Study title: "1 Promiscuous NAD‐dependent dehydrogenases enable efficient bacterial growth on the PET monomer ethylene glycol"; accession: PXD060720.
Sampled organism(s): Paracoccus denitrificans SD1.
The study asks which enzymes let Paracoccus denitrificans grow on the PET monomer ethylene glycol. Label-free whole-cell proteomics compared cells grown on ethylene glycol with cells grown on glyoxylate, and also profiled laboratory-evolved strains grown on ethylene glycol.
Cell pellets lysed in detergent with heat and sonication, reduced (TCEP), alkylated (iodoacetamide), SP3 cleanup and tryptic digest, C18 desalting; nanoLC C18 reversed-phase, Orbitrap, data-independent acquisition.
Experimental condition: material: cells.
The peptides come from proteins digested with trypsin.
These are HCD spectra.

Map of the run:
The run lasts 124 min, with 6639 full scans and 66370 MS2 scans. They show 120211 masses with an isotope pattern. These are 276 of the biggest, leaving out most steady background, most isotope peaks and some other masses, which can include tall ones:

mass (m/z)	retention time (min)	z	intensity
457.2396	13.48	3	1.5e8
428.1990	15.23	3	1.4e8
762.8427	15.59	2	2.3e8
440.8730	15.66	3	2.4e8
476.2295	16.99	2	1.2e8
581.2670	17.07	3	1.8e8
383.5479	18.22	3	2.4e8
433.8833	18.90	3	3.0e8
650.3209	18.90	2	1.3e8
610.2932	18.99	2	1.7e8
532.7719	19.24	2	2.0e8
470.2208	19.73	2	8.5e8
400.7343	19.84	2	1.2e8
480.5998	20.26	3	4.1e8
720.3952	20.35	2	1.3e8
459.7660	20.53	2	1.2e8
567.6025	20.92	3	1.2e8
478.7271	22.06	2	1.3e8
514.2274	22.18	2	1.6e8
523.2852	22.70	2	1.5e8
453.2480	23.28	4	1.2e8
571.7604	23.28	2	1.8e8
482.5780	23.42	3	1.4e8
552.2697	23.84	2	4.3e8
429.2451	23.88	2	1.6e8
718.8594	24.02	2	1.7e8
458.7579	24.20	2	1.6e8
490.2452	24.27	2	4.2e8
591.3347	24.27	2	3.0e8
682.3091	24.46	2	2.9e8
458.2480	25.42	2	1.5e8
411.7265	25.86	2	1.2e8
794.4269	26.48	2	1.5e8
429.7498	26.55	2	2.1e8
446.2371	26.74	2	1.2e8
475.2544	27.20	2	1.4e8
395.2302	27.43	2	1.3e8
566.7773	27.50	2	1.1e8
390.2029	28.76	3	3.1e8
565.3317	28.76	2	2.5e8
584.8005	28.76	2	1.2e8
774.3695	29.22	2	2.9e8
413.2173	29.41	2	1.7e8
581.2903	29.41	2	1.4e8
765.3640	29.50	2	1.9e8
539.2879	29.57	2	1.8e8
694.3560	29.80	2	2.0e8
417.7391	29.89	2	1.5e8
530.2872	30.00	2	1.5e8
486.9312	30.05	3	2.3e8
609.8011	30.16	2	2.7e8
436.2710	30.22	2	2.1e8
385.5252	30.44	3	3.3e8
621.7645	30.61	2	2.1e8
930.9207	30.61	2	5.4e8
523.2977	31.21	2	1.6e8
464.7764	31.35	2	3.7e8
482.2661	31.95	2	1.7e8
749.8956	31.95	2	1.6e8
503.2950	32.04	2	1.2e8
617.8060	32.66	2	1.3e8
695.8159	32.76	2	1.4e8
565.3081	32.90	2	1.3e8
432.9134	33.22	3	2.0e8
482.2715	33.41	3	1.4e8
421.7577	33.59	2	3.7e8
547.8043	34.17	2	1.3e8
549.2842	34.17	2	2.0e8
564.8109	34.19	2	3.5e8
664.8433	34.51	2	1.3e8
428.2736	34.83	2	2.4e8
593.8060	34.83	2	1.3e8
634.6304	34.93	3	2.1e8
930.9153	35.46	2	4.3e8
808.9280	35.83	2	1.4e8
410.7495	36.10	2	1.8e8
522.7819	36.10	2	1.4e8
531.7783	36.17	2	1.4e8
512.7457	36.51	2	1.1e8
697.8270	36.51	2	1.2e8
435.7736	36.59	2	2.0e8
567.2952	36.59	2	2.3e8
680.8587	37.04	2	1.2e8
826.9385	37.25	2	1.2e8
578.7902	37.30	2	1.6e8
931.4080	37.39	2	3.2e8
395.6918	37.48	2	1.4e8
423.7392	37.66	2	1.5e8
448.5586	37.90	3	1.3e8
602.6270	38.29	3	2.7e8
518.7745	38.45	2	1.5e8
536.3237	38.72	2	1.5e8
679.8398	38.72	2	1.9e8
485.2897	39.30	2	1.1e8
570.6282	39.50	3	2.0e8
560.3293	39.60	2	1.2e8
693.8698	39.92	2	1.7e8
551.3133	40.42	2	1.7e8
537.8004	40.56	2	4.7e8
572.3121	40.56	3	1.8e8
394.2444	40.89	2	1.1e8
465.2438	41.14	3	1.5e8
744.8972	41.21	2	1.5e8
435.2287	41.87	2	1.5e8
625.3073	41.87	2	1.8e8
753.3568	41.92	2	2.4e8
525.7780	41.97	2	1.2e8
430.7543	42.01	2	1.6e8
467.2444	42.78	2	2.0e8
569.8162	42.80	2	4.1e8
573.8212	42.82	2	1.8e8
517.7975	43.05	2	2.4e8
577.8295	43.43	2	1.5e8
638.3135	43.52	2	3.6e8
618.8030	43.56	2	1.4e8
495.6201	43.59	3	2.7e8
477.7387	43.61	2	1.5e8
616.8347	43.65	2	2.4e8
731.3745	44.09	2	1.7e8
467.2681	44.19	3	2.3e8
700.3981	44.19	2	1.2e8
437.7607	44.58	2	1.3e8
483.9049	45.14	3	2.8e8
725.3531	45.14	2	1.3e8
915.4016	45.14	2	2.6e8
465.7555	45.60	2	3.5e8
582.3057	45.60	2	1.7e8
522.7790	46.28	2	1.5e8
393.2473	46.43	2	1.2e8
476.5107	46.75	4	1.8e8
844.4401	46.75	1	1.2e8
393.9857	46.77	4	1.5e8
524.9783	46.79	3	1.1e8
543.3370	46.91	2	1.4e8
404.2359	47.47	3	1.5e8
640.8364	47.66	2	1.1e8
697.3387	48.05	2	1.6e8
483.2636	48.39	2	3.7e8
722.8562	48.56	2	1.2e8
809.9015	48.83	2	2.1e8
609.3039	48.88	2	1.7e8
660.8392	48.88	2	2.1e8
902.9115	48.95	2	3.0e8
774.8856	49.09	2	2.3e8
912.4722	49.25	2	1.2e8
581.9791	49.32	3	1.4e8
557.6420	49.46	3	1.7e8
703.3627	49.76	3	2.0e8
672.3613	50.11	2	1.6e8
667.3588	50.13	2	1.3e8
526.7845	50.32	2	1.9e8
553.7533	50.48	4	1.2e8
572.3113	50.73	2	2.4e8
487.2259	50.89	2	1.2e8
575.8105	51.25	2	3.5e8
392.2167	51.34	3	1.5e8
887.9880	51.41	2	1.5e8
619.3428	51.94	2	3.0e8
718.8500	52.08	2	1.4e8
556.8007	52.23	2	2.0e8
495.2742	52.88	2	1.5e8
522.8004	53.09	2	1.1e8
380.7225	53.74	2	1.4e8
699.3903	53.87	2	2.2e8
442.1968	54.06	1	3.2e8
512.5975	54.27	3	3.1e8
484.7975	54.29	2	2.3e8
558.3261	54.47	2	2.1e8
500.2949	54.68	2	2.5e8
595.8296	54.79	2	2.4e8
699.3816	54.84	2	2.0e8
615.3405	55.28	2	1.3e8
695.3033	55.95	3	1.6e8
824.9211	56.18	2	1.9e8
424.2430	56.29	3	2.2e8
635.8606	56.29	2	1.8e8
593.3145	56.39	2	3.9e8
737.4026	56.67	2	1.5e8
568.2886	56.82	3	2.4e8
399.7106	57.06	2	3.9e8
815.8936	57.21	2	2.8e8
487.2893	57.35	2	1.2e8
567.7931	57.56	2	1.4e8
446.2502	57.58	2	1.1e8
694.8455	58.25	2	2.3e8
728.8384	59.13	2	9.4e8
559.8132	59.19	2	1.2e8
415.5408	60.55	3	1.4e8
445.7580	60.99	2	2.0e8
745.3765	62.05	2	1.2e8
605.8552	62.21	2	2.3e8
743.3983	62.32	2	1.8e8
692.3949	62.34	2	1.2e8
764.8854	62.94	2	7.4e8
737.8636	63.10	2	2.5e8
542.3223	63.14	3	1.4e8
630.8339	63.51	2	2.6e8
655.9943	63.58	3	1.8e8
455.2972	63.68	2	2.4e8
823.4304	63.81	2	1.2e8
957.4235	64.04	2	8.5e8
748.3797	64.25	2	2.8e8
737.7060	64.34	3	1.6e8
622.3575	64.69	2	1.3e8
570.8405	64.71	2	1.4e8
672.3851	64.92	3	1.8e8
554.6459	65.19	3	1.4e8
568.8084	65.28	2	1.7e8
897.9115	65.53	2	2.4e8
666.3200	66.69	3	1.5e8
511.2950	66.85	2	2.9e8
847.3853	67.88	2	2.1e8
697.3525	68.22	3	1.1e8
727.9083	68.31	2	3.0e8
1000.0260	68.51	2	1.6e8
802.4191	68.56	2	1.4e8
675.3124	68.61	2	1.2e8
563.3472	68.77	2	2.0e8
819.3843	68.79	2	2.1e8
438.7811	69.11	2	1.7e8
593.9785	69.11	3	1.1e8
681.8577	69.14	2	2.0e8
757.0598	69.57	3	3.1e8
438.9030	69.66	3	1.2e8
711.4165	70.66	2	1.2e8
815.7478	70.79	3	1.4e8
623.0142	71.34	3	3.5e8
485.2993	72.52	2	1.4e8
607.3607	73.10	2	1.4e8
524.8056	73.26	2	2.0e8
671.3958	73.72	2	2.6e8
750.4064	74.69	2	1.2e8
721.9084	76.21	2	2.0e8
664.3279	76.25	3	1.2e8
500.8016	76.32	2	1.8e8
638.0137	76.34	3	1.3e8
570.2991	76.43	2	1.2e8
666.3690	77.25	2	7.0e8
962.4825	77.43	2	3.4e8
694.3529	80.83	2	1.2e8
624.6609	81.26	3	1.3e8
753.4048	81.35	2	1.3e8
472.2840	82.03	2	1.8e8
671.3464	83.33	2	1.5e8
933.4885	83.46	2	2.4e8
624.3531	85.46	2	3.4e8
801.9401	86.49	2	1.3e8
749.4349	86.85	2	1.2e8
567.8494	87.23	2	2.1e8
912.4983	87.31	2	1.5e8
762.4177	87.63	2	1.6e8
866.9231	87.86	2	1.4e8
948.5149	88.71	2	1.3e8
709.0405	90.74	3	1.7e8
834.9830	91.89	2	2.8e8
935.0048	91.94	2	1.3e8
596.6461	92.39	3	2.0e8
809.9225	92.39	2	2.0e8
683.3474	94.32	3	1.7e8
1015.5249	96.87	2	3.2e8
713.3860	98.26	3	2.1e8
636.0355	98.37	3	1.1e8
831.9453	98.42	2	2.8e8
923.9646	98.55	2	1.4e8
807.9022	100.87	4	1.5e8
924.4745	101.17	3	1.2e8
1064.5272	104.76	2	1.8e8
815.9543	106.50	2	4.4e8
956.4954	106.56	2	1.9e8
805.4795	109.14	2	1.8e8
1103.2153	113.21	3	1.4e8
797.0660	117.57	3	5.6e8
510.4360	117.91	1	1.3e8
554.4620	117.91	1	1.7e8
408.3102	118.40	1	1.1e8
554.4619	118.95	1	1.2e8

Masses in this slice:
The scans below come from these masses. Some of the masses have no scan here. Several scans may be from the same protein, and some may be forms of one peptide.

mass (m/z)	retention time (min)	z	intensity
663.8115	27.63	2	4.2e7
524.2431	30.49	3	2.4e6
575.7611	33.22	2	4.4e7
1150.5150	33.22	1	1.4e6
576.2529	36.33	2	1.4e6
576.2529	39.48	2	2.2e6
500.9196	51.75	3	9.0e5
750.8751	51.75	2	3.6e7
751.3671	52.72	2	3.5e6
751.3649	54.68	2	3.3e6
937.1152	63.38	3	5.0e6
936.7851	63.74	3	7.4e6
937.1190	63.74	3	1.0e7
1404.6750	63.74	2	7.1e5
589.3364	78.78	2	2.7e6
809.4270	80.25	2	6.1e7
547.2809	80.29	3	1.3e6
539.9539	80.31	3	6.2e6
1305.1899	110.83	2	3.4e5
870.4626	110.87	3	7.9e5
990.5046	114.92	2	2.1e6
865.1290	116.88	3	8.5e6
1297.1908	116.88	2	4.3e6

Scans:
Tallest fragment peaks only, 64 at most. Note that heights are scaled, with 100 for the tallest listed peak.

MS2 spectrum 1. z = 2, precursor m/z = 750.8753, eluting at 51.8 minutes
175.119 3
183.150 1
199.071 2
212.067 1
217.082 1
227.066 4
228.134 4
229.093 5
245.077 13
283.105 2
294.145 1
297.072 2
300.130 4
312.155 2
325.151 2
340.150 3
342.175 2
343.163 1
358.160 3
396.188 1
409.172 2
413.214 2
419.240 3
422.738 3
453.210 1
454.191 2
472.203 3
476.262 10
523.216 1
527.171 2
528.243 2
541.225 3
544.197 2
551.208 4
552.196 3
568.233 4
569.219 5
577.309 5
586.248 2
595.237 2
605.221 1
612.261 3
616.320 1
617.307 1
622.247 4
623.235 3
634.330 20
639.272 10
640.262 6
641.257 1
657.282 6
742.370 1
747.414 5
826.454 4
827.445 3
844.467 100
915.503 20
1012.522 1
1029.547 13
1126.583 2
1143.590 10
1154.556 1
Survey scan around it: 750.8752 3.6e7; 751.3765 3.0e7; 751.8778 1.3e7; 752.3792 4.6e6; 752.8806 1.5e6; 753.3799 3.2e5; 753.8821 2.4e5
Interpreted peaks: 175.119 (y1) | 419.240 (y3) | 476.262 (y4) | 577.309 (y5) | 634.330 (y6) | 747.414 (y7) | 844.467 (y8) | 422.738 (y8++) | 915.503 (y9) | 1029.547 (y10) | 1143.590 (y11) | 245.077 (b2) | 358.160 (b3) | 472.203 (b4) | 586.248 (b5) | 657.282 (b6) | 616.320 (y6-H2O) | 617.307 (y6-NH3) | 826.454 (y8-H2O) | 827.445 (y8-NH3) | 1012.522 (y10-NH3) | 227.066 (b2-H2O) | 340.150 (b3-H2O) | 454.191 (b4-H2O) | 568.233 (b5-H2O) | 569.219 (b5-NH3) | 639.272 (b6-H2O) | 640.262 (b6-NH3) | 217.082 (a2) | 228.134 (internal LN) | 229.093 (internal NN) | 300.130 (internal NNA) | 342.175 (internal LNN) | 343.163 (internal DLN) | 413.214 (internal LNNA)
Candidate peptides: {"EDLNNAPIGTGPFR": "high, 99%"}

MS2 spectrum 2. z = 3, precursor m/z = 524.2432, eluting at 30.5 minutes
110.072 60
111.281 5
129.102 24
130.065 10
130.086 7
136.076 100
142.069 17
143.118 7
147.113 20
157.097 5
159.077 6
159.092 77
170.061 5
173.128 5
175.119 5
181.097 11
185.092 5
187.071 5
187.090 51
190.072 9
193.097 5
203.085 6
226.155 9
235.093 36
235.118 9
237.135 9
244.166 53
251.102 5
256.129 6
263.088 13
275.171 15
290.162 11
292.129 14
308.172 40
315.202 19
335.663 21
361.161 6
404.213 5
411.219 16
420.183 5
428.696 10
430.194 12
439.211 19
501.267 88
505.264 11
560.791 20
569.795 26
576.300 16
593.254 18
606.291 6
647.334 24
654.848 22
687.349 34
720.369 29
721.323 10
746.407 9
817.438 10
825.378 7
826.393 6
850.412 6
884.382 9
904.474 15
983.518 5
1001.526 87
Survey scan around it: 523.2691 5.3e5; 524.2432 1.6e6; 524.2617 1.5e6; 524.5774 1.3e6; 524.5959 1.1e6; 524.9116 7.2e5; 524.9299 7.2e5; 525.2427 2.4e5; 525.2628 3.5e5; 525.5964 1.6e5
Interpreted peaks: 147.113 (y1) | 244.166 (y2) | 315.202 (y3) | 501.267 (y5) | 687.349 (y6) | 850.412 (y7) | 292.129 (b2) | 606.291 (b5) | 721.323 (b6) | 361.161 (b6++) | 884.382 (b7) | 129.102 (y1-H2O) | 130.086 (y1-NH3) | 226.155 (y2-H2O) | 335.663 (y6-NH3++) | 430.194 (internal KN(+0.98)AD) | 136.076 (immonium Y) | 159.092 (immonium W)
Candidate peptides: {"YQKN(+0.98)ADYWGEAPK": "fairly high, 95%"}

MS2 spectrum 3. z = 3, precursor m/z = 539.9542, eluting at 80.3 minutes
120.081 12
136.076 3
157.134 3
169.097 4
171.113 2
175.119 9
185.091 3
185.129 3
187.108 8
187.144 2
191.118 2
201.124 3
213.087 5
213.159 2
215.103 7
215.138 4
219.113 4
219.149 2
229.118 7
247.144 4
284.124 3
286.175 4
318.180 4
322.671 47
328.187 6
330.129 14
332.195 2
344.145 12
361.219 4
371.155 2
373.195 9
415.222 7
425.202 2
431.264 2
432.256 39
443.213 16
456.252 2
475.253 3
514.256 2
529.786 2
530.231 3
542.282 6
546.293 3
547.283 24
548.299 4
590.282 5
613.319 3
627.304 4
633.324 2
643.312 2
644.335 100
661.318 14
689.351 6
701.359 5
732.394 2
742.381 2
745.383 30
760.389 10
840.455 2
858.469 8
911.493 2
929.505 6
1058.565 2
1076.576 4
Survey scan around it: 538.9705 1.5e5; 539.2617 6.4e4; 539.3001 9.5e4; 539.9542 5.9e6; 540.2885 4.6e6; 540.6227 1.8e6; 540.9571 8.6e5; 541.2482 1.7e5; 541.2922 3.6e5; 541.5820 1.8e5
Interpreted peaks: 175.119 (y1) | 361.219 (y3) | 432.256 (y4) | 547.283 (y5) | 644.335 (y6) | 322.671 (y6++) | 745.383 (y7) | 373.195 (y7++) | 858.469 (y8) | 929.505 (y9) | 1076.576 (y10) | 215.103 (b2) | 330.129 (b3) | 443.213 (b4) | 542.282 (b5) | 689.351 (b6) | 760.389 (b7) | 627.304 (y6-NH3) | 840.455 (y8-H2O) | 911.493 (y9-H2O) | 456.252 (y9-H2O++) | 1058.565 (y10-H2O) | 529.786 (y10-H2O++) | 425.202 (b4-H2O) | 742.381 (b7-H2O) | 187.108 (a2) | 415.222 (a4) | 732.394 (a7) | 157.134 (internal AI-CO) | 185.091 (internal PD-CO) | 185.129 (internal AI) | 187.144 (internal IT-CO) | 191.118 (internal FA-CO) | 201.124 (internal DL-CO) | 213.087 (internal PD) | 213.159 (internal LV) | 215.138 (internal IT) | 219.113 (internal FA) | 219.149 (internal VF-CO) | 229.118 (internal DL) | 247.144 (internal VF) | 284.124 (internal PDA) | 286.175 (internal AIT) | 318.180 (internal VFA) | 328.187 (internal DLV) | 332.195 (internal FAI) | 344.145 (internal DDL) | 371.155 (internal PDAS) | 431.264 (internal LVFA) | 475.253 (internal DLVF) | 120.081 (immonium F)
Candidate peptides: {"VDDLVFAITPDASVR": "high, 99%"}

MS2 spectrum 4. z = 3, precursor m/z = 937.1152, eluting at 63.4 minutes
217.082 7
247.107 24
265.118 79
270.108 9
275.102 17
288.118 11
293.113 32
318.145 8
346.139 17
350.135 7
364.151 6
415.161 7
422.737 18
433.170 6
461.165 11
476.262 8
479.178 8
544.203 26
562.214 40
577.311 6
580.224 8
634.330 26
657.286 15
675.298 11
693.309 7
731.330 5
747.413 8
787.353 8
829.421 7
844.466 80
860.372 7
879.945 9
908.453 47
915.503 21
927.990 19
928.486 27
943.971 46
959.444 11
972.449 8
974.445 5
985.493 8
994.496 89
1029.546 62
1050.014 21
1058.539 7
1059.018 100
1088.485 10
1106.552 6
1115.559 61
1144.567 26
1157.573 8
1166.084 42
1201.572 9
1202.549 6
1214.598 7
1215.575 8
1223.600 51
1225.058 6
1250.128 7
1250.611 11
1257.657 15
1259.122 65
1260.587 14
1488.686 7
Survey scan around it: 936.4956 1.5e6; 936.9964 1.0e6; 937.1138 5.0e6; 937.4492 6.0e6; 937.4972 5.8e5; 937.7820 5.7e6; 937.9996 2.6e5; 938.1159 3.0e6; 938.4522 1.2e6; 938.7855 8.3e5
Against scan 1, this peptide measures about 1308.59 Da heavier. The peaks in common include scan 1's y4, y5, y6, y7, y8, y8++, y9 and y10.
Interpreted peaks: 476.262 (y4) | 577.311 (y5) | 634.330 (y6) | 747.413 (y7) | 844.466 (y8) | 422.737 (y8++) | 915.503 (y9) | 1029.546 (y10) | 1144.567 (y11) | 1257.657 (y12) | 829.421 (y15++) | 879.945 (y16++) | 908.453 (y17++) | 943.971 (y18++) | 994.496 (y19++) | 1059.018 (y20++) | 1115.559 (y21++) | 1166.084 (y22++) | 1223.600 (y23++) | 1259.122 (y24++) | 293.113 (b2) | 364.151 (b3) | 479.178 (b4) | 580.224 (b5) | 693.309 (b6) | 985.493 (y19-H2O++) | 1050.014 (y20-H2O++) | 1106.552 (y21-H2O++) | 1157.573 (y22-NH3++) | 1214.598 (y23-H2O++) | 1250.611 (y24-NH3++) | 275.102 (b2-H2O) | 346.139 (b3-H2O) | 461.165 (b4-H2O) | 562.214 (b5-H2O) | 675.298 (b6-H2O) | 265.118 (a2) | 217.082 (internal DT) | 270.108 (internal ADT-H2O) | 288.118 (internal ADT) | 350.135 (internal YAD)
Candidate peptides: {"EYADTLETAGTREDLN(+0.98)NAPIGTGPFR": "high, 98%"}

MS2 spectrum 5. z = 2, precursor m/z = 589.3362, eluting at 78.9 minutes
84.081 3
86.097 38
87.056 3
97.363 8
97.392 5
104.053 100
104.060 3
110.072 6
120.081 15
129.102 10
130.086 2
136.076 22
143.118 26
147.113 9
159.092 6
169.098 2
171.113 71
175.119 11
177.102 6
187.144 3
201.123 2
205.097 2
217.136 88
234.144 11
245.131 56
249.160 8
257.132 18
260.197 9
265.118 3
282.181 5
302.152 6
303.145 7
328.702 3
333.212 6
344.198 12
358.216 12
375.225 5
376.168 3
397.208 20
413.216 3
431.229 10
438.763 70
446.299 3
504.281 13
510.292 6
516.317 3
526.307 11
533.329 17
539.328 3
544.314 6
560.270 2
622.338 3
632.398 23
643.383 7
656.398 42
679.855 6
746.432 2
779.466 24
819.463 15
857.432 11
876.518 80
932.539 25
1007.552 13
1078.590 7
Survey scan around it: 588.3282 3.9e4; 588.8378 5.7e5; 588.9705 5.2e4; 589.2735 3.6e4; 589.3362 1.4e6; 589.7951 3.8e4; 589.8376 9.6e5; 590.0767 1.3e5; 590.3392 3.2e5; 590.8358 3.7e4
Interpreted peaks: 147.113 (y1) | 234.144 (y2) | 333.212 (y3) | 446.299 (y4) | 533.329 (y5) | 632.398 (y6) | 779.466 (y7) | 876.518 (y8) | 438.763 (y8++) | 1007.552 (y9) | 504.281 (y9++) | 1078.590 (y10) | 171.113 (b2) | 302.152 (b3) | 129.102 (y1-H2O) | 130.086 (y1-NH3) | 143.118 (a2) | 201.123 (internal SI) | 344.198 (internal PFV) | 376.168 (internal MPF) | 431.229 (internal PFVS) | 544.314 (internal PFVSI) | 643.383 (internal PFVSIV) | 84.081 (immonium K-NH3) | 86.097 (immonium L/I) | 104.053 (immonium M) | 120.081 (immonium F)
Candidate peptides: {"VAMPFVSIVSK": "high, 99%"}

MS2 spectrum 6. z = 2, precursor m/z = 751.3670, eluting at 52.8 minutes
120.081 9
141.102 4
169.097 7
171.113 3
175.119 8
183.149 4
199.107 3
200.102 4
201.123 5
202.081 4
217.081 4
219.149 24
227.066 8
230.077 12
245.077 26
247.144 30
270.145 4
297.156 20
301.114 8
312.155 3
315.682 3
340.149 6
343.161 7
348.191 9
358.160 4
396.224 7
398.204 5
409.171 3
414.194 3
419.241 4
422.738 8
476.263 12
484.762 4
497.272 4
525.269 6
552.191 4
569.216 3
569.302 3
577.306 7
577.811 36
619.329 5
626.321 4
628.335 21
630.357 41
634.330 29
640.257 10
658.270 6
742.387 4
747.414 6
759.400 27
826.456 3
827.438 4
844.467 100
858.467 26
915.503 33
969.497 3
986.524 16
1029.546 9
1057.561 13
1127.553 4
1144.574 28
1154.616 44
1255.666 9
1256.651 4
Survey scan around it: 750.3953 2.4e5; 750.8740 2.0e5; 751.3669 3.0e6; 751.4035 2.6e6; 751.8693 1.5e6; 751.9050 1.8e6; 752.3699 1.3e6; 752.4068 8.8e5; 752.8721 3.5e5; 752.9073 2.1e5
Compared with scan 1, the neutral mass is about 0.98 Da heavier. The peaks in common include that scan's y4, y5, y6, y7, y8, y8++, y9 and y10. Moved by the same mass: that scan's b6 to 658.270, y11 to 1144.574.
Interpreted peaks: 175.119 (y1) | 419.241 (y3) | 476.263 (y4) | 577.306 (y5) | 634.330 (y6) | 747.414 (y7) | 844.467 (y8) | 422.738 (y8++) | 915.503 (y9) | 1029.546 (y10) | 1144.574 (y11) | 245.077 (b2) | 358.160 (b3) | 658.270 (b6) | 826.456 (y8-H2O) | 827.438 (y8-NH3) | 1127.553 (y11-NH3) | 227.066 (b2-H2O) | 340.149 (b3-H2O) | 569.216 (b5-H2O) | 640.257 (b6-H2O) | 217.081 (a2) | 141.102 (internal AP-CO) | 169.097 (internal AP) | 171.113 (internal IG) | 202.081 (internal N(+0.98)N-CO) | 230.077 (internal N(+0.98)N) | 301.114 (internal N(+0.98)NA) | 343.161 (internal LN(+0.98)N) | 396.224 (internal NAPI) | 120.081 (immonium F)
Candidate peptides: {"EDLN(+0.98)NAPIGTGPFR": "high, 98%"}

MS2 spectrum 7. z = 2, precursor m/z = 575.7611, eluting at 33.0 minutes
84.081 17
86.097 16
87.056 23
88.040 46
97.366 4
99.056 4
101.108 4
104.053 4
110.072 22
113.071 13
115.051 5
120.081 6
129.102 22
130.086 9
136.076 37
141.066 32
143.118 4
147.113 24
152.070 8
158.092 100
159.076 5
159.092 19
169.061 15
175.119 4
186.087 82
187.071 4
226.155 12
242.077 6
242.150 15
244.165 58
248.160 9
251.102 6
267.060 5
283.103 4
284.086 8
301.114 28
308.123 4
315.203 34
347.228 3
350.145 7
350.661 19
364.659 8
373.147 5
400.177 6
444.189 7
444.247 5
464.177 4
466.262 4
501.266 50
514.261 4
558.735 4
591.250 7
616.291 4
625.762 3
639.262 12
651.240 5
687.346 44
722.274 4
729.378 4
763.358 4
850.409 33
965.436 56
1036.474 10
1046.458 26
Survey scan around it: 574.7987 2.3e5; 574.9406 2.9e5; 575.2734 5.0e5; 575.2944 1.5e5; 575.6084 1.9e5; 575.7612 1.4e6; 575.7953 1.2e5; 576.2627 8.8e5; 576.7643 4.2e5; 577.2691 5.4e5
Relative to scan 2, this peptide measures about 420.20 Da lighter. Shared peaks include scan 2's y1, y2, y3, y5, y6 and y7. Shifted by that mass: that scan's b5 to 186.087 (b2 here), b6 to 301.114 (b3 here), b7 to 464.177 (b4 here).
Interpreted peaks: 147.113 (y1) | 244.165 (y2) | 315.203 (y3) | 444.247 (y4) | 501.266 (y5) | 687.346 (y6) | 850.409 (y7) | 965.436 (y8) | 1036.474 (y9) | 186.087 (b2) | 301.114 (b3) | 464.177 (b4) | 129.102 (y1-H2O) | 130.086 (y1-NH3) | 226.155 (y2-H2O) | 169.061 (b2-NH3) | 283.103 (b3-H2O) | 284.086 (b3-NH3) | 87.056 (a1) | 158.092 (a2) | 159.076 (internal AD-CO) | 187.071 (internal AD) | 444.189 (internal WGEA) | 84.081 (immonium K-NH3) | 88.040 (immonium D) | 101.108 (immonium K) | 136.076 (immonium Y) | 159.092 (immonium W)
Candidate peptides: {"NADYWGEAPK": "high, 99%"}

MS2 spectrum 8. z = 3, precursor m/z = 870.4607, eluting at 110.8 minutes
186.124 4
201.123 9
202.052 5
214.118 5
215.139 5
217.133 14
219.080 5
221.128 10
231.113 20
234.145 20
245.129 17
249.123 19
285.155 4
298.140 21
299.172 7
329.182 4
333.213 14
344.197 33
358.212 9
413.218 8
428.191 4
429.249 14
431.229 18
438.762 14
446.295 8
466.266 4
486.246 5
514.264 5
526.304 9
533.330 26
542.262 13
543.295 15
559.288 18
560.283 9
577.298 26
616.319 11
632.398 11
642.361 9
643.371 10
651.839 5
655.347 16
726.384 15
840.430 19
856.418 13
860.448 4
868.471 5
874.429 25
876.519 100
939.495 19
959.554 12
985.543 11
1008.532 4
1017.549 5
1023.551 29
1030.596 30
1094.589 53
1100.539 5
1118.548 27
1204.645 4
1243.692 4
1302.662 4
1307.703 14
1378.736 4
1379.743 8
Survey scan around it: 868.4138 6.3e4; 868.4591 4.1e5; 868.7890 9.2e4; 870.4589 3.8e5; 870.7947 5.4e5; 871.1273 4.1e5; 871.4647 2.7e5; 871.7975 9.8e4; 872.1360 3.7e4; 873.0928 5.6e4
Against scan 5, the neutral mass is about 1431.70 Da heavier. Recurring here: that scan's y2, y3, y4, y5, y6, y8 and y8++.
Interpreted peaks: 234.145 (y2) | 333.213 (y3) | 446.295 (y4) | 533.330 (y5) | 632.398 (y6) | 876.519 (y8) | 438.762 (y8++) | 1023.551 (y9) | 1094.589 (y10) | 1307.703 (y12) | 1378.736 (y13) | 868.471 (y16++) | 249.123 (b2) | 577.298 (b5) | 874.429 (b8) | 1118.548 (b10) | 1302.662 (b12) | 215.139 (y4-NH3++) | 959.554 (y9-CH4SO) | 1030.596 (y10-CH4SO) | 1008.532 (y19-NH3++) | 231.113 (b2-H2O) | 344.197 (b3-H2O) | 431.229 (b4-H2O) | 559.288 (b5-H2O) | 856.418 (b8-H2O) | 1100.539 (b10-H2O) | 221.128 (a2) | 186.124 (internal NV-CO) | 201.123 (internal LS) | 214.118 (internal NV) | 217.133 (internal PF-CO) | 219.080 (internal AM(+15.99)) | 245.129 (internal PF) | 285.155 (internal ANV) | 298.140 (internal PEA) | 299.172 (internal LAN) | 329.182 (internal LSQ) | 358.212 (internal PFL) | 429.249 (internal APFL) | 542.262 (internal PEAPF) | 543.295 (internal PFLAN) | 642.361 (internal PFLANV) | 655.347 (internal PEAPFL)
Candidate peptides: {"FTLSQPEAPFLANVAM(+15.99)PFVSIVSK": "high, 99%"}

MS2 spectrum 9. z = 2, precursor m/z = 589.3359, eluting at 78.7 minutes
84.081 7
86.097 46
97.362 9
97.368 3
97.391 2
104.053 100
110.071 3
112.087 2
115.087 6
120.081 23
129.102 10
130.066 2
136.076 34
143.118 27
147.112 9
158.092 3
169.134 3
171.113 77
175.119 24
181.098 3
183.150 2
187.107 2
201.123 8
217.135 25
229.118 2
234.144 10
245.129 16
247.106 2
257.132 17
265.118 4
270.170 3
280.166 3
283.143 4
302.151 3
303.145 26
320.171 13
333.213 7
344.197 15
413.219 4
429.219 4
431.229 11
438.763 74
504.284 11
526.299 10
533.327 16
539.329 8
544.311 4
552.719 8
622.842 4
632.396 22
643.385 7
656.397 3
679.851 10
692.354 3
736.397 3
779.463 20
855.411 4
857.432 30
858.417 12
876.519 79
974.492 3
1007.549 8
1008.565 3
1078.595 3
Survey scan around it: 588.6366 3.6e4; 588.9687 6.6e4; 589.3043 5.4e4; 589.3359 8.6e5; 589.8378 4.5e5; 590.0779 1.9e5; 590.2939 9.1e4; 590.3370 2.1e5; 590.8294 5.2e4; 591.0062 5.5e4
Same precursor as scan 5 and at about the same time. Shared peaks include that scan's y5, y6, y7, y8, y8++, y9, y9++ and y10.
Interpreted peaks: 147.112 (y1) | 234.144 (y2) | 333.213 (y3) | 533.327 (y5) | 632.396 (y6) | 779.463 (y7) | 876.519 (y8) | 438.763 (y8++) | 1007.549 (y9) | 504.284 (y9++) | 1078.595 (y10) | 171.113 (b2) | 302.151 (b3) | 129.102 (y1-H2O) | 143.118 (a2) | 187.107 (internal VS) | 201.123 (internal SI) | 217.135 (internal PF-CO) | 245.129 (internal PF) | 344.197 (internal PFV) | 431.229 (internal PFVS) | 544.311 (internal PFVSI) | 84.081 (immonium K-NH3) | 86.097 (immonium L/I) | 104.053 (immonium M) | 120.081 (immonium F)
Candidate peptides: {"VAMPFVSIVSK": "high, 99%"}

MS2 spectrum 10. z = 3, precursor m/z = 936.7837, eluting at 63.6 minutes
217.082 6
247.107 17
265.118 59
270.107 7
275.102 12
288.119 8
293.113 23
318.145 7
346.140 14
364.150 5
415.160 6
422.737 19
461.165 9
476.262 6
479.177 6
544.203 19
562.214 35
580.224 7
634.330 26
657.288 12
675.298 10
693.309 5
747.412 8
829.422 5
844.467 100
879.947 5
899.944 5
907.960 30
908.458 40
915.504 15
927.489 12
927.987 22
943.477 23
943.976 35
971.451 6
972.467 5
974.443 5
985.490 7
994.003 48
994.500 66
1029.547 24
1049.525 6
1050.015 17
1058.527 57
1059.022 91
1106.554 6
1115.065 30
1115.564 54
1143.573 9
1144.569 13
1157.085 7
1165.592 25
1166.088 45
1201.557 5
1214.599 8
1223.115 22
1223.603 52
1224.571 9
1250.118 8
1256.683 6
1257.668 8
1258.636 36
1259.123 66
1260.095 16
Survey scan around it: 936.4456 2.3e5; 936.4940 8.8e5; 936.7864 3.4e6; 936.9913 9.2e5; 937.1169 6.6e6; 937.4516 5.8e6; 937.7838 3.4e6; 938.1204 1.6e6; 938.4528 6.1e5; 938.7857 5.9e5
Against scan 4, the neutral mass is about 0.99 Da lighter. The peaks in common include scan 4's b6, y4, y6, y7, y8, y8++, y9 and y10. Moved by the same mass, divided by the ion's charge: that scan's y12 to 1256.683, y17++ to 907.960, y18++ to 943.477, y19++ to 994.003, y20++ to 1058.527.
Interpreted peaks: 476.262 (y4) | 634.330 (y6) | 747.412 (y7) | 844.467 (y8) | 422.737 (y8++) | 915.504 (y9) | 1029.547 (y10) | 1256.683 (y12) | 907.960 (y17++) | 943.477 (y18++) | 994.003 (y19++) | 1058.527 (y20++) | 1115.065 (y21++) | 1165.592 (y22++) | 293.113 (b2) | 364.150 (b3) | 479.177 (b4) | 580.224 (b5) | 693.309 (b6) | 985.490 (y19-NH3++) | 1049.525 (y20-H2O++) | 1050.015 (y20-NH3++) | 1106.554 (y21-NH3++) | 1157.085 (y22-NH3++) | 1214.599 (y23-NH3++) | 1250.118 (y24-NH3++) | 275.102 (b2-H2O) | 346.140 (b3-H2O) | 461.165 (b4-H2O) | 562.214 (b5-H2O) | 675.298 (b6-H2O) | 265.118 (a2) | 217.082 (internal DT) | 270.107 (internal ADT-H2O) | 288.119 (internal ADT) | 908.458 (y17++ iso1) | 943.976 (y18++ iso1) | 994.500 (y19++ iso1) | 1059.022 (y20++ iso1) | 1115.564 (y21++ iso1) | 1166.088 (y22++ iso1)
Candidate peptides: {"EYADTLETAGTREDLNNAPIGTGPFR": "high, 99%"}

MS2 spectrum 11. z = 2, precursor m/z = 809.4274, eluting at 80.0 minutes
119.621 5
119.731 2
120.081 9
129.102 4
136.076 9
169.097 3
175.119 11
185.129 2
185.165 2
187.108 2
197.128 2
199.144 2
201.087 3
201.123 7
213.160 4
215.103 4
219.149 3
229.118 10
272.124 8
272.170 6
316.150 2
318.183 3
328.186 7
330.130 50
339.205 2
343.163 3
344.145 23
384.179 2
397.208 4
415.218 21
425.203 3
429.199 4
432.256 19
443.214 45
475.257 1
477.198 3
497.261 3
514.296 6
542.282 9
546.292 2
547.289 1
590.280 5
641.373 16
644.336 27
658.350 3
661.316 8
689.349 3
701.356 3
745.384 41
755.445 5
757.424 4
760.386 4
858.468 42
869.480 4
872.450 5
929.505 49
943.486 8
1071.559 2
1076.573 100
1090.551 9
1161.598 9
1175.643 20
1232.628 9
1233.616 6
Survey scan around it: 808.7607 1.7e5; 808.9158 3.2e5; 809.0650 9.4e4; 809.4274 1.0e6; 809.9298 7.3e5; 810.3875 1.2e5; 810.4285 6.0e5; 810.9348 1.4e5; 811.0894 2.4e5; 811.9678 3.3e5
Same neutral mass as scan 3, in a different charge state and at about the same time. The peaks in common include scan 3's y1, y4, y5, y6, y7, y8, y9 and y10.
Interpreted peaks: 175.119 (y1) | 432.256 (y4) | 547.289 (y5) | 644.336 (y6) | 745.384 (y7) | 858.468 (y8) | 929.505 (y9) | 1076.573 (y10) | 1175.643 (y11) | 215.103 (b2) | 330.130 (b3) | 443.214 (b4) | 542.282 (b5) | 689.349 (b6) | 760.386 (b7) | 425.203 (b4-H2O) | 187.108 (a2) | 415.218 (a4) | 185.129 (internal AI) | 185.165 (internal LV-CO) | 201.123 (internal DL-CO) | 213.160 (internal LV) | 229.118 (internal DL) | 318.183 (internal VFA) | 328.186 (internal DLV) | 344.145 (internal DDL) | 475.257 (internal DLVF) | 120.081 (immonium F)
Candidate peptides: {"VDDLVFAITPDASVR": "high, 99%"}

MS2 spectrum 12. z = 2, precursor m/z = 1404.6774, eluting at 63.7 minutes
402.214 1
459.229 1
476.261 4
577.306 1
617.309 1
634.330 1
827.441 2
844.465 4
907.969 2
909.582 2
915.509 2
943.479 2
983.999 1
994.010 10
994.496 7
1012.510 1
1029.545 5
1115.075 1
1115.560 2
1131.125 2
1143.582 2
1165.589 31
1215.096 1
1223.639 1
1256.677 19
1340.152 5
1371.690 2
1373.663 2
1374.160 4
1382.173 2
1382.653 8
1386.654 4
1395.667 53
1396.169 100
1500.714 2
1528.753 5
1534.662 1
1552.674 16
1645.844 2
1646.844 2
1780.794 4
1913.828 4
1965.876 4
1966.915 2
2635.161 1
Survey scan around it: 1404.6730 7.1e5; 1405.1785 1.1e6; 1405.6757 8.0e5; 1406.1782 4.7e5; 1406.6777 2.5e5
Same neutral mass as scan 10, at another charge and at about the same time. Recurring here: scan 10's y9, y10, y12, y17++, y18++, y19++, y21++ and y22++.
Interpreted peaks: 476.261 (y4) | 577.306 (y5) | 634.330 (y6) | 844.465 (y8) | 915.509 (y9) | 1029.545 (y10) | 1143.582 (y11) | 1256.677 (y12) | 1371.690 (y13) | 1500.714 (y14) | 907.969 (y17++) | 943.479 (y18++) | 994.010 (y19++) | 1115.075 (y21++) | 1165.589 (y22++) | 1340.152 (y25++) | 1552.674 (b14) | 402.214 (y3-NH3) | 459.229 (y4-NH3) | 617.309 (y6-NH3) | 827.441 (y8-NH3) | 1012.510 (y10-NH3) | 1534.662 (b14-H2O) | 1395.667 (precursor-H2O++) | 1396.169 (precursor-NH3++)
Candidate peptides: {"EYADTLETAGTREDLNNAPIGTGPFR": "high, 99%"}

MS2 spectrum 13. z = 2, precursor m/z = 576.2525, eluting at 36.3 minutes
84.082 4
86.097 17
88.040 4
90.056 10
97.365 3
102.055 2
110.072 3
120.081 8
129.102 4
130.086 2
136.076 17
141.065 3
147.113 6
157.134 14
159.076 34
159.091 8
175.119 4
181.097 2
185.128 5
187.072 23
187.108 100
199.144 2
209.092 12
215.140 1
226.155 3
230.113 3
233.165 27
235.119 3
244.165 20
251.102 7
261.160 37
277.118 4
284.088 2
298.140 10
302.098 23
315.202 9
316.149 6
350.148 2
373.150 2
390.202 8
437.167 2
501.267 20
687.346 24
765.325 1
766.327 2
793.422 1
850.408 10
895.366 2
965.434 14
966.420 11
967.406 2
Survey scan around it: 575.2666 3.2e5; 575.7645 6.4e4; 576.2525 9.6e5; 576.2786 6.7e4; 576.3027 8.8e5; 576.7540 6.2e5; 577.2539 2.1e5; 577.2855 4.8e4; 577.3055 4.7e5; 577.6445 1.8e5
Against scan 7, this peptide measures about 0.98 Da heavier. Shared peaks include scan 7's y1, y2, y3, y5, y6, y7 and y8. Shifted by that mass: that scan's b2 to 187.072, b3 to 302.098.
Interpreted peaks: 147.113 (y1) | 244.165 (y2) | 315.202 (y3) | 501.267 (y5) | 687.346 (y6) | 850.408 (y7) | 965.434 (y8) | 187.072 (b2) | 302.098 (b3) | 129.102 (y1-H2O) | 130.086 (y1-NH3) | 226.155 (y2-H2O) | 284.088 (b3-H2O) | 88.040 (a1) | 159.076 (a2) | 298.140 (internal EAP) | 373.150 (internal WGE) | 84.082 (immonium K-NH3) | 102.055 (immonium E) | 136.076 (immonium Y) | 159.091 (immonium W)
Candidate peptides: {"N(+0.98)ADYWGEAPK": "high, 98%"}

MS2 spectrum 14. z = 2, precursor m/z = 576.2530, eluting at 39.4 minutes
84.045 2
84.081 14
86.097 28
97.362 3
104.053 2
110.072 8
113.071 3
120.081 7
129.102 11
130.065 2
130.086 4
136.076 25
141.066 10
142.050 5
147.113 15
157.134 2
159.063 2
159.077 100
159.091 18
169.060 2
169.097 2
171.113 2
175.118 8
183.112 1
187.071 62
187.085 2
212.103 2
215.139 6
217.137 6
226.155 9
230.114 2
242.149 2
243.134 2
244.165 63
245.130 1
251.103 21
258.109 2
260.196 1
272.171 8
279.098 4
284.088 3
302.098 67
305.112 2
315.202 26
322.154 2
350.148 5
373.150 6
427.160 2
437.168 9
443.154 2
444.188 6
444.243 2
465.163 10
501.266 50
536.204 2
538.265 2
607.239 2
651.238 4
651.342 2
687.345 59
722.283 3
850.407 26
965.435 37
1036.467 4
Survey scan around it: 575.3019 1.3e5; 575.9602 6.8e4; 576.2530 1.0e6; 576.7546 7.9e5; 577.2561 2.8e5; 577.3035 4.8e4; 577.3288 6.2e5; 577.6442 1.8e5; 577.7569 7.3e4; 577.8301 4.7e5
The same precursor as scan 13, but 3 min later. The peaks in common include that scan's b3, y1, y2, y3, y5, y6, y7 and y8.
Interpreted peaks: 147.113 (y1) | 244.165 (y2) | 315.202 (y3) | 444.243 (y4) | 501.266 (y5) | 687.345 (y6) | 850.407 (y7) | 965.435 (y8) | 1036.467 (y9) | 187.071 (b2) | 302.098 (b3) | 465.163 (b4) | 651.238 (b5) | 129.102 (y1-H2O) | 130.086 (y1-NH3) | 226.155 (y2-H2O) | 169.060 (b2-H2O) | 284.088 (b3-H2O) | 159.077 (a2) | 437.168 (a4) | 169.097 (internal AP) | 251.103 (internal DY-CO) | 258.109 (internal GEA) | 279.098 (internal DY) | 322.154 (internal YW-CO) | 350.148 (internal YW) | 373.150 (internal WGE) | 444.188 (internal WGEA) | 84.045 (immonium E-H2O) | 84.081 (immonium K-NH3) | 136.076 (immonium Y) | 159.091 (immonium W)
Candidate peptides: {"N(+0.98)ADYWGEAPK": "high, 99%"}

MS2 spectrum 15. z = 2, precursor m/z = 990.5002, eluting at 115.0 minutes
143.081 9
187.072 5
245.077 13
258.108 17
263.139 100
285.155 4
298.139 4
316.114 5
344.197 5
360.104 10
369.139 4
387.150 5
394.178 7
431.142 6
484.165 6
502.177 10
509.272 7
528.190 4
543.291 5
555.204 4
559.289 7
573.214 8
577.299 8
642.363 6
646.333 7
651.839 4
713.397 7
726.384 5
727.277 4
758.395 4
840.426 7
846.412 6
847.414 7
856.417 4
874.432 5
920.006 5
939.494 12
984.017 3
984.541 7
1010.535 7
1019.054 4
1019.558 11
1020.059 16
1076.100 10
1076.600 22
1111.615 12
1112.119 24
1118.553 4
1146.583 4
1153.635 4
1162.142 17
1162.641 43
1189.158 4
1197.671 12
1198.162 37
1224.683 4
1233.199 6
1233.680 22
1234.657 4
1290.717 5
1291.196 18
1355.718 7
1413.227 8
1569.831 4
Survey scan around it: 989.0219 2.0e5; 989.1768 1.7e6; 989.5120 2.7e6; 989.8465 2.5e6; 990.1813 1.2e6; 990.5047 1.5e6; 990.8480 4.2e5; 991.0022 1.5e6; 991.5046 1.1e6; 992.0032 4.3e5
Against scan 8, the neutral mass is about 629.37 Da lighter. Shared peaks include that scan's b5, b8 and b10. Moved by the same mass: that scan's y9 to 394.178 (y3 here).
Interpreted peaks: 263.139 (y2) | 394.178 (y3) | 577.299 (b5) | 874.432 (b8) | 1118.553 (b10) | 344.197 (b3-H2O) | 559.289 (b5-H2O) | 856.417 (b8-H2O) | 285.155 (internal ANV) | 298.139 (internal PEA) | 543.291 (internal PFLAN) | 642.363 (internal PFLANV)
Candidate peptides: {"FTLSQPEAPFLANVAMPF": "fairly high, 90%"}

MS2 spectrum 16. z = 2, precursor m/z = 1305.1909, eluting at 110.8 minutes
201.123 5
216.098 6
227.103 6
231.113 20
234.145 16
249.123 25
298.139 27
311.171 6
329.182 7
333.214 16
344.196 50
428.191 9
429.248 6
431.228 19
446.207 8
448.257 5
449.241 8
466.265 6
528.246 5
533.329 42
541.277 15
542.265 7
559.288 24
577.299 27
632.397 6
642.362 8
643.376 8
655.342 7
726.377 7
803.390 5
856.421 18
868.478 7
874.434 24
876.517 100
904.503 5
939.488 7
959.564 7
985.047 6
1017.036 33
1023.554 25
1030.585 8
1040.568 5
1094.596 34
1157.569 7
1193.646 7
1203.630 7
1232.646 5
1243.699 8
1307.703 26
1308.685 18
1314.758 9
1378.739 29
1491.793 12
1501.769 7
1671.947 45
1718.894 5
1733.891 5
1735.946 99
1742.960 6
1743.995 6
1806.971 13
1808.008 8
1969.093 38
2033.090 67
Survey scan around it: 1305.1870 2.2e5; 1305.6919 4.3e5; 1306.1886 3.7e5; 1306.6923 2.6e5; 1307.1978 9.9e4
Same neutral mass as scan 8, in a different charge state and at about the same time. The peaks in common include scan 8's y5, y6, y8, y9, y10, y12, y13 and y16++.
Interpreted peaks: 234.145 (y2) | 333.214 (y3) | 533.329 (y5) | 632.397 (y6) | 876.517 (y8) | 1023.554 (y9) | 1094.596 (y10) | 1193.646 (y11) | 1307.703 (y12) | 1378.739 (y13) | 1735.946 (y16) | 868.478 (y16++) | 1806.971 (y17) | 2033.090 (y19) | 1017.036 (y19++) | 249.123 (b2) | 449.241 (b4) | 577.299 (b5) | 803.390 (b7) | 874.434 (b8) | 1243.699 (y12-CH4SO) | 1671.947 (y16-CH4SO) | 1718.894 (y16-NH3) | 985.047 (y19-CH4SO++) | 231.113 (b2-H2O) | 344.196 (b3-H2O) | 431.228 (b4-H2O) | 559.288 (b5-H2O) | 856.421 (b8-H2O) | 201.123 (internal LS) | 216.098 (internal SQ) | 227.103 (internal PE) | 298.139 (internal PEA) | 311.171 (internal LSQ-H2O) | 329.182 (internal LSQ) | 429.248 (internal APFL) | 642.362 (internal PFLANV) | 643.376 (internal PFVSIV) | 655.342 (internal PEAPFL)
Candidate peptides: {"FTLSQPEAPFLANVAM(+15.99)PFVSIVSK": "high, 99%"}

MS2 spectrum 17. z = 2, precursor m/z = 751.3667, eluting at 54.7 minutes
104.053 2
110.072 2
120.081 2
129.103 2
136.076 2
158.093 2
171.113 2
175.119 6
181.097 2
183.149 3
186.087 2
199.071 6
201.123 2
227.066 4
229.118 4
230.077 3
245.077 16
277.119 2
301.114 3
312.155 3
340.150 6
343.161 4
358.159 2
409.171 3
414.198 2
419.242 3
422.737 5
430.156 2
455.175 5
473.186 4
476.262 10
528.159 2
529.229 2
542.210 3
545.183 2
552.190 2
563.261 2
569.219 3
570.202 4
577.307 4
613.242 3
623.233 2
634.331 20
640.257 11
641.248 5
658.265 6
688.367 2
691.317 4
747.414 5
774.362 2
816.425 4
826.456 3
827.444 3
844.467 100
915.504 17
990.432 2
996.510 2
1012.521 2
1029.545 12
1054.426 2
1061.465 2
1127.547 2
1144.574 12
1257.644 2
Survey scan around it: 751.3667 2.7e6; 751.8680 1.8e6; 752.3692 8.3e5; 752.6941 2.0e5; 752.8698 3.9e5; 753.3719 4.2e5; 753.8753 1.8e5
Same precursor as scan 6, but 2 min later. The peaks in common include that scan's y5, y6, y7, y8, y8++, y9, y10 and y11.
Interpreted peaks: 175.119 (y1) | 419.242 (y3) | 476.262 (y4) | 577.307 (y5) | 634.331 (y6) | 747.414 (y7) | 844.467 (y8) | 422.737 (y8++) | 915.504 (y9) | 1029.545 (y10) | 1144.574 (y11) | 245.077 (b2) | 358.159 (b3) | 473.186 (b4) | 658.265 (b6) | 158.093 (y1-NH3) | 826.456 (y8-H2O) | 827.444 (y8-NH3) | 1012.521 (y10-NH3) | 1127.547 (y11-NH3) | 227.066 (b2-H2O) | 340.150 (b3-H2O) | 455.175 (b4-H2O) | 569.219 (b5-H2O) | 570.202 (b5-NH3) | 640.257 (b6-H2O) | 171.113 (internal IG) | 186.087 (internal NA) | 201.123 (internal DL-CO) | 229.118 (internal DL) | 230.077 (internal N(+0.98)N) | 301.114 (internal N(+0.98)NA) | 343.161 (internal LN(+0.98)N) | 414.198 (internal LN(+0.98)NA) | 120.081 (immonium F)
Candidate peptides: {"EDLN(+0.98)NAPIGTGPFR": "high, 99%"}

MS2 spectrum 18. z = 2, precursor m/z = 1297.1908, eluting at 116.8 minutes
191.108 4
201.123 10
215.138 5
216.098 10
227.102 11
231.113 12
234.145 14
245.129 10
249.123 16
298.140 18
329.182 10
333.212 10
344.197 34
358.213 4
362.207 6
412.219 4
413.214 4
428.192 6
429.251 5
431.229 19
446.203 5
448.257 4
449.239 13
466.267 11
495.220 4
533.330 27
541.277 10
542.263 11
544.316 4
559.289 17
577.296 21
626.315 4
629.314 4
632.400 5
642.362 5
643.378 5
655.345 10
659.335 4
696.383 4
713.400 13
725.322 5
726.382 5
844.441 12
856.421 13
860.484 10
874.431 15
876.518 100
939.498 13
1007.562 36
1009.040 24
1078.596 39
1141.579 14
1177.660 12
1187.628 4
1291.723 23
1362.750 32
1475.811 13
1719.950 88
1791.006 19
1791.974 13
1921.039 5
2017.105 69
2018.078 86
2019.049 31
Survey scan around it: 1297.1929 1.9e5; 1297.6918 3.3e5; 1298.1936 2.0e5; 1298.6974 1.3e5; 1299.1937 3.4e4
Against scan 8, the neutral mass is about 15.99 Da lighter. The peaks in common include that scan's b2, b5, b8, y2, y3, y5, y6 and y8. Moved by the same mass, divided by the ion's charge: that scan's y9 to 1007.562, y10 to 1078.596, y12 to 1291.723, y13 to 1362.750, y16++ to 860.484.
Interpreted peaks: 234.145 (y2) | 333.212 (y3) | 533.330 (y5) | 632.400 (y6) | 876.518 (y8) | 1007.562 (y9) | 1078.596 (y10) | 1177.660 (y11) | 1291.723 (y12) | 1362.750 (y13) | 1475.811 (y14) | 1719.950 (y16) | 860.484 (y16++) | 1791.006 (y17) | 2017.105 (y19) | 1009.040 (y19++) | 249.123 (b2) | 362.207 (b3) | 449.239 (b4) | 577.296 (b5) | 874.431 (b8) | 231.113 (b2-H2O) | 344.197 (b3-H2O) | 431.229 (b4-H2O) | 559.289 (b5-H2O) | 856.421 (b8-H2O) | 201.123 (internal LS) | 215.138 (internal TL) | 216.098 (internal SQ) | 227.102 (internal PE) | 245.129 (internal PF) | 298.140 (internal PEA) | 329.182 (internal LSQ) | 358.213 (internal PFL) | 429.251 (internal APFL) | 542.263 (internal PEAPF) | 544.316 (internal PFVSI) | 642.362 (internal PFLANV) | 643.378 (internal PFVSIV) | 655.345 (internal PEAPFL)
Candidate peptides: {"FTLSQPEAPFLANVAMPFVSIVSK": "high, 99%"}

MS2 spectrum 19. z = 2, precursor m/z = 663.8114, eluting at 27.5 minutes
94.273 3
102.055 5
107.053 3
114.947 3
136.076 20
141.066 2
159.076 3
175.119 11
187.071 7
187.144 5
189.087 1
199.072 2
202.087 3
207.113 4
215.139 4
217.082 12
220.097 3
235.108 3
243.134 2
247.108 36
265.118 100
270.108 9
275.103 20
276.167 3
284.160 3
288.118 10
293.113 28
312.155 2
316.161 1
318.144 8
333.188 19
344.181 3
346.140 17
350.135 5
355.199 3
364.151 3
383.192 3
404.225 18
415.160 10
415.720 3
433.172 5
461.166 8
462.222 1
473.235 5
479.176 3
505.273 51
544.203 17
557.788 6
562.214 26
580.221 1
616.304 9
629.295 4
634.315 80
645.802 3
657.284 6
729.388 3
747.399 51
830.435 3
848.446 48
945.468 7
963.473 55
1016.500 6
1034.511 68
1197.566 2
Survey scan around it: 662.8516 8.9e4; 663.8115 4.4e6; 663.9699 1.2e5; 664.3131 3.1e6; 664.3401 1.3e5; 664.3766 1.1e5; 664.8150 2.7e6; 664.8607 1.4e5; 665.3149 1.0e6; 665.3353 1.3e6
Relative to scan 10, this peptide measures about 1481.72 Da lighter. The peaks in common include that scan's b2, b3, b4 and b5.
Interpreted peaks: 175.119 (y1) | 276.167 (y2) | 333.188 (y3) | 404.225 (y4) | 505.273 (y5) | 634.315 (y6) | 747.399 (y7) | 848.446 (y8) | 963.473 (y9) | 1034.511 (y10) | 1197.566 (y11) | 293.113 (b2) | 364.151 (b3) | 479.176 (b4) | 580.221 (b5) | 316.161 (y3-NH3) | 616.304 (y6-H2O) | 729.388 (y7-H2O) | 830.435 (y8-H2O) | 415.720 (y8-H2O++) | 945.468 (y9-H2O) | 473.235 (y9-H2O++) | 1016.500 (y10-H2O) | 275.103 (b2-H2O) | 346.140 (b3-H2O) | 461.166 (b4-H2O) | 562.214 (b5-H2O) | 102.055 (a1) | 265.118 (a2) | 141.066 (internal GT-H2O) | 159.076 (internal GT) | 187.071 (internal AD) | 187.144 (internal TL-CO) | 189.087 (internal DT-CO) | 199.072 (internal DT-H2O) | 207.113 (internal YA-CO) | 215.139 (internal TL) | 217.082 (internal DT) | 235.108 (internal YA) | 243.134 (internal LE) | 270.108 (internal ADT-H2O) | 288.118 (internal ADT) | 344.181 (internal TLE) | 350.135 (internal YAD) | 136.076 (immonium Y)
Candidate peptides: {"EYADTLETAGTR": "high, 99%"}

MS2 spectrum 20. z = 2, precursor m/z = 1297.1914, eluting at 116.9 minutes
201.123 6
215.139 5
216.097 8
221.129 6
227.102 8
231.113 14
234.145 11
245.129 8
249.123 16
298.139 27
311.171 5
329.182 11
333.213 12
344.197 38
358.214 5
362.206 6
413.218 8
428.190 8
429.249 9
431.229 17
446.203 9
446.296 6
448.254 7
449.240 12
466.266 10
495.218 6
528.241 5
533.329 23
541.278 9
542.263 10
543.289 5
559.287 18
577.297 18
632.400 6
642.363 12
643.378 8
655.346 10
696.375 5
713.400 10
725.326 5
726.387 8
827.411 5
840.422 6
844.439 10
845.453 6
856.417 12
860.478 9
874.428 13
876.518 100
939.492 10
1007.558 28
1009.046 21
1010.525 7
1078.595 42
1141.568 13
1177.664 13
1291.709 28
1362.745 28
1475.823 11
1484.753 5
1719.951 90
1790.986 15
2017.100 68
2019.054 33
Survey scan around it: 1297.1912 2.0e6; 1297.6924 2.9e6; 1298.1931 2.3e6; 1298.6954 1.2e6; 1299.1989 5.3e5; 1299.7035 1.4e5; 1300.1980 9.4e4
The same precursor as scan 18 and at about the same time. Recurring here: scan 18's y11, y12, y13, y14, y16, y16++, y17 and y19++.
Interpreted peaks: 234.145 (y2) | 333.213 (y3) | 446.296 (y4) | 533.329 (y5) | 632.400 (y6) | 876.518 (y8) | 1007.558 (y9) | 1078.595 (y10) | 1177.664 (y11) | 1291.709 (y12) | 1362.745 (y13) | 1475.823 (y14) | 1719.951 (y16) | 860.478 (y16++) | 1790.986 (y17) | 1009.046 (y19++) | 249.123 (b2) | 362.206 (b3) | 449.240 (b4) | 577.297 (b5) | 874.428 (b8) | 231.113 (b2-H2O) | 344.197 (b3-H2O) | 431.229 (b4-H2O) | 559.287 (b5-H2O) | 856.417 (b8-H2O) | 221.129 (a2) | 201.123 (internal LS) | 215.139 (internal TL) | 216.097 (internal SQ) | 227.102 (internal PE) | 245.129 (internal PF) | 298.139 (internal PEA) | 311.171 (internal LSQ-H2O) | 329.182 (internal LSQ) | 358.214 (internal PFL) | 429.249 (internal APFL) | 542.263 (internal PEAPF) | 543.289 (internal PFLAN) | 642.363 (internal PFLANV) | 643.378 (internal PFVSIV) | 655.346 (internal PEAPFL)
Candidate peptides: {"FTLSQPEAPFLANVAMPFVSIVSK": "high, 99%"}

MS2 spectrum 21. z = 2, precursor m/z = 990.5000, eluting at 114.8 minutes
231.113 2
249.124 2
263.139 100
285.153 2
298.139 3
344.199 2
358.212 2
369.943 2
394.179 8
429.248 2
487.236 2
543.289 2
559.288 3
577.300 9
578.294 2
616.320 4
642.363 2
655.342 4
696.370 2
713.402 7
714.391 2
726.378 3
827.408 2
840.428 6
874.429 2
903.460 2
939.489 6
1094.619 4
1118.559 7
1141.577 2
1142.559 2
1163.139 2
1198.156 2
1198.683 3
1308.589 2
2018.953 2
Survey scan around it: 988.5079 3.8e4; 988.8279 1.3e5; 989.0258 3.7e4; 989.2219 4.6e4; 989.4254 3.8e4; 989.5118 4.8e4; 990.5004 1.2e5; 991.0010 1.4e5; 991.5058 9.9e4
Same precursor as scan 15 and at about the same time. Shared peaks include that scan's b5, b8, b10, y2 and y3.
Interpreted peaks: 263.139 (y2) | 394.179 (y3) | 249.124 (b2) | 577.300 (b5) | 874.429 (b8) | 1118.559 (b10) | 231.113 (b2-H2O) | 344.199 (b3-H2O) | 559.288 (b5-H2O) | 298.139 (internal PEA) | 358.212 (internal PFL) | 429.248 (internal APFL) | 543.289 (internal PFLAN) | 642.363 (internal PFLANV) | 655.342 (internal PEAPFL)
Candidate peptides: {"FTLSQPEAPFLANVAMPF": "fairly high, 90%"}

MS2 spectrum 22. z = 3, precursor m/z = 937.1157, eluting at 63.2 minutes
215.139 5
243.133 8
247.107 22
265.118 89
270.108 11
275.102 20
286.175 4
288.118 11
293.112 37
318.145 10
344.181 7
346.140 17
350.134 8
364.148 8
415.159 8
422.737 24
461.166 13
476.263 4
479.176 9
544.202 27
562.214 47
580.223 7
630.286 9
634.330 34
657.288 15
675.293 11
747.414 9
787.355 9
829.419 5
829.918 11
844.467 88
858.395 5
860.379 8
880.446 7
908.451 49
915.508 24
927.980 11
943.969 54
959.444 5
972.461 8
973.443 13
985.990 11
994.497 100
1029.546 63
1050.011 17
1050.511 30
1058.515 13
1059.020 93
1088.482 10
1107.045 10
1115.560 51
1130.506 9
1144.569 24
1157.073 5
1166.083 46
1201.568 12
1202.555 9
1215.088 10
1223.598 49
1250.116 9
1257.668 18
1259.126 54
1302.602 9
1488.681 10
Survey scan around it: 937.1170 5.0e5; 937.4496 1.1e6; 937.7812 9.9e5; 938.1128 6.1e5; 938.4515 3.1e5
The same precursor as scan 4 and at about the same time. Shared peaks include that scan's y17++, y18++, y19++, y20++, y21++, y22++, y23++ and y24++.
Interpreted peaks: 476.263 (y4) | 634.330 (y6) | 747.414 (y7) | 844.467 (y8) | 422.737 (y8++) | 915.508 (y9) | 1029.546 (y10) | 1144.569 (y11) | 1257.668 (y12) | 829.419 (y15++) | 908.451 (y17++) | 943.969 (y18++) | 994.497 (y19++) | 1059.020 (y20++) | 1115.560 (y21++) | 1166.083 (y22++) | 1223.598 (y23++) | 1259.126 (y24++) | 293.112 (b2) | 364.148 (b3) | 479.176 (b4) | 580.223 (b5) | 985.990 (y19-NH3++) | 1050.011 (y20-H2O++) | 1050.511 (y20-NH3++) | 1107.045 (y21-NH3++) | 1157.073 (y22-H2O++) | 1215.088 (y23-NH3++) | 1250.116 (y24-H2O++) | 275.102 (b2-H2O) | 346.140 (b3-H2O) | 461.166 (b4-H2O) | 562.214 (b5-H2O) | 675.293 (b6-H2O) | 265.118 (a2) | 215.139 (internal TL) | 243.133 (internal LE) | 270.108 (internal ADT-H2O) | 288.118 (internal ADT) | 344.181 (internal TLE) | 350.134 (internal YAD)
Candidate peptides: {"EYADTLETAGTREDLN(+0.98)NAPIGTGPFR": "high, 98%"}

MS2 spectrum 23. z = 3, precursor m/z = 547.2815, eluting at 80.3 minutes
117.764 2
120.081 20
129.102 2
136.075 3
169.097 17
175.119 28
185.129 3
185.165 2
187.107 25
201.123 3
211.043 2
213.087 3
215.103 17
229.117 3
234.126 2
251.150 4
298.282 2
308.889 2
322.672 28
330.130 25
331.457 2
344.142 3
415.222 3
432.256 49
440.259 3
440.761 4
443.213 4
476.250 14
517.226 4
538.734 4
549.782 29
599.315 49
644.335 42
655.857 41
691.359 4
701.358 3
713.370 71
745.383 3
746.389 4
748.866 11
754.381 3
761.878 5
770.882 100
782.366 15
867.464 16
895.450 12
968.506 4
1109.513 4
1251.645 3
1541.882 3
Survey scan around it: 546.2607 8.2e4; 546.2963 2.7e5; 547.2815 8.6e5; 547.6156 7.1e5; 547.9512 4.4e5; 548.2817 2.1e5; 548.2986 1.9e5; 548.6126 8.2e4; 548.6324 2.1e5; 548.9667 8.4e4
Interpreted peaks: no assignments
Candidate peptides: unassigned

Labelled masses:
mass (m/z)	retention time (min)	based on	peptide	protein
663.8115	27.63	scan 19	EYADTLETAGTR	Extracellular solute-binding protein, family 5 (A1B2M4)
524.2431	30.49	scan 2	YQKN(+0.98)ADYWGEAPK	Extracellular solute-binding protein, family 5 (A1B2M4)
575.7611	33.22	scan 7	NADYWGEAPK	Extracellular solute-binding protein, family 5 (A1B2M4)
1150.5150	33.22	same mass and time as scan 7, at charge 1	NADYWGEAPK	Extracellular solute-binding protein, family 5 (A1B2M4)
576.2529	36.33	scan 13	N(+0.98)ADYWGEAPK	Extracellular solute-binding protein, family 5 (A1B2M4)
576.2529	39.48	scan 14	N(+0.98)ADYWGEAPK	Extracellular solute-binding protein, family 5 (A1B2M4)
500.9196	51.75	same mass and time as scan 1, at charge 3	EDLNNAPIGTGPFR	Extracellular solute-binding protein, family 5 (A1B2M4)
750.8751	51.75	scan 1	EDLNNAPIGTGPFR	Extracellular solute-binding protein, family 5 (A1B2M4)
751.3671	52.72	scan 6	EDLN(+0.98)NAPIGTGPFR	Extracellular solute-binding protein, family 5 (A1B2M4)
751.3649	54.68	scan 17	EDLN(+0.98)NAPIGTGPFR	Extracellular solute-binding protein, family 5 (A1B2M4)
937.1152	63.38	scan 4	EYADTLETAGTREDLN(+0.98)NAPIGTGPFR	Extracellular solute-binding protein, family 5 (A1B2M4)
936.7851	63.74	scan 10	EYADTLETAGTREDLNNAPIGTGPFR	Extracellular solute-binding protein, family 5 (A1B2M4)
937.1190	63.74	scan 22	EYADTLETAGTREDLN(+0.98)NAPIGTGPFR	Extracellular solute-binding protein, family 5 (A1B2M4)
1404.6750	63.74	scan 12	EYADTLETAGTREDLNNAPIGTGPFR	Extracellular solute-binding protein, family 5 (A1B2M4)
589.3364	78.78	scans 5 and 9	VAMPFVSIVSK	Extracellular solute-binding protein, family 5 (A1B2M4)
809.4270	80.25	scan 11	VDDLVFAITPDASVR	Extracellular solute-binding protein, family 5 (A1B2M4)
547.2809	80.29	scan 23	unlabelled	-
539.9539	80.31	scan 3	VDDLVFAITPDASVR	Extracellular solute-binding protein, family 5 (A1B2M4)
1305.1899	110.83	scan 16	FTLSQPEAPFLANVAM(+15.99)PFVSIVSK	Extracellular solute-binding protein, family 5 (A1B2M4)
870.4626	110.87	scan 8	FTLSQPEAPFLANVAM(+15.99)PFVSIVSK	Extracellular solute-binding protein, family 5 (A1B2M4)
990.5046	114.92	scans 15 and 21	FTLSQPEAPFLANVAMPF	Extracellular solute-binding protein, family 5 (A1B2M4)
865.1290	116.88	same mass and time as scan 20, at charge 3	FTLSQPEAPFLANVAMPFVSIVSK	Extracellular solute-binding protein, family 5 (A1B2M4)
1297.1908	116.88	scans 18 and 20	FTLSQPEAPFLANVAMPFVSIVSK	Extracellular solute-binding protein, family 5 (A1B2M4)

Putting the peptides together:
- Scans 1, 2, 3, 4, 5, 6, 7, 8, 9, 10, 11, 12, 13, 14, 15, 16, 17, 18, 19, 20, 21 and 22: 9 peptides of Extracellular solute-binding protein, family 5 (Pden_1671, A1B2M4). These scans cover residues 166-215 and 227-254 of its 538 residues.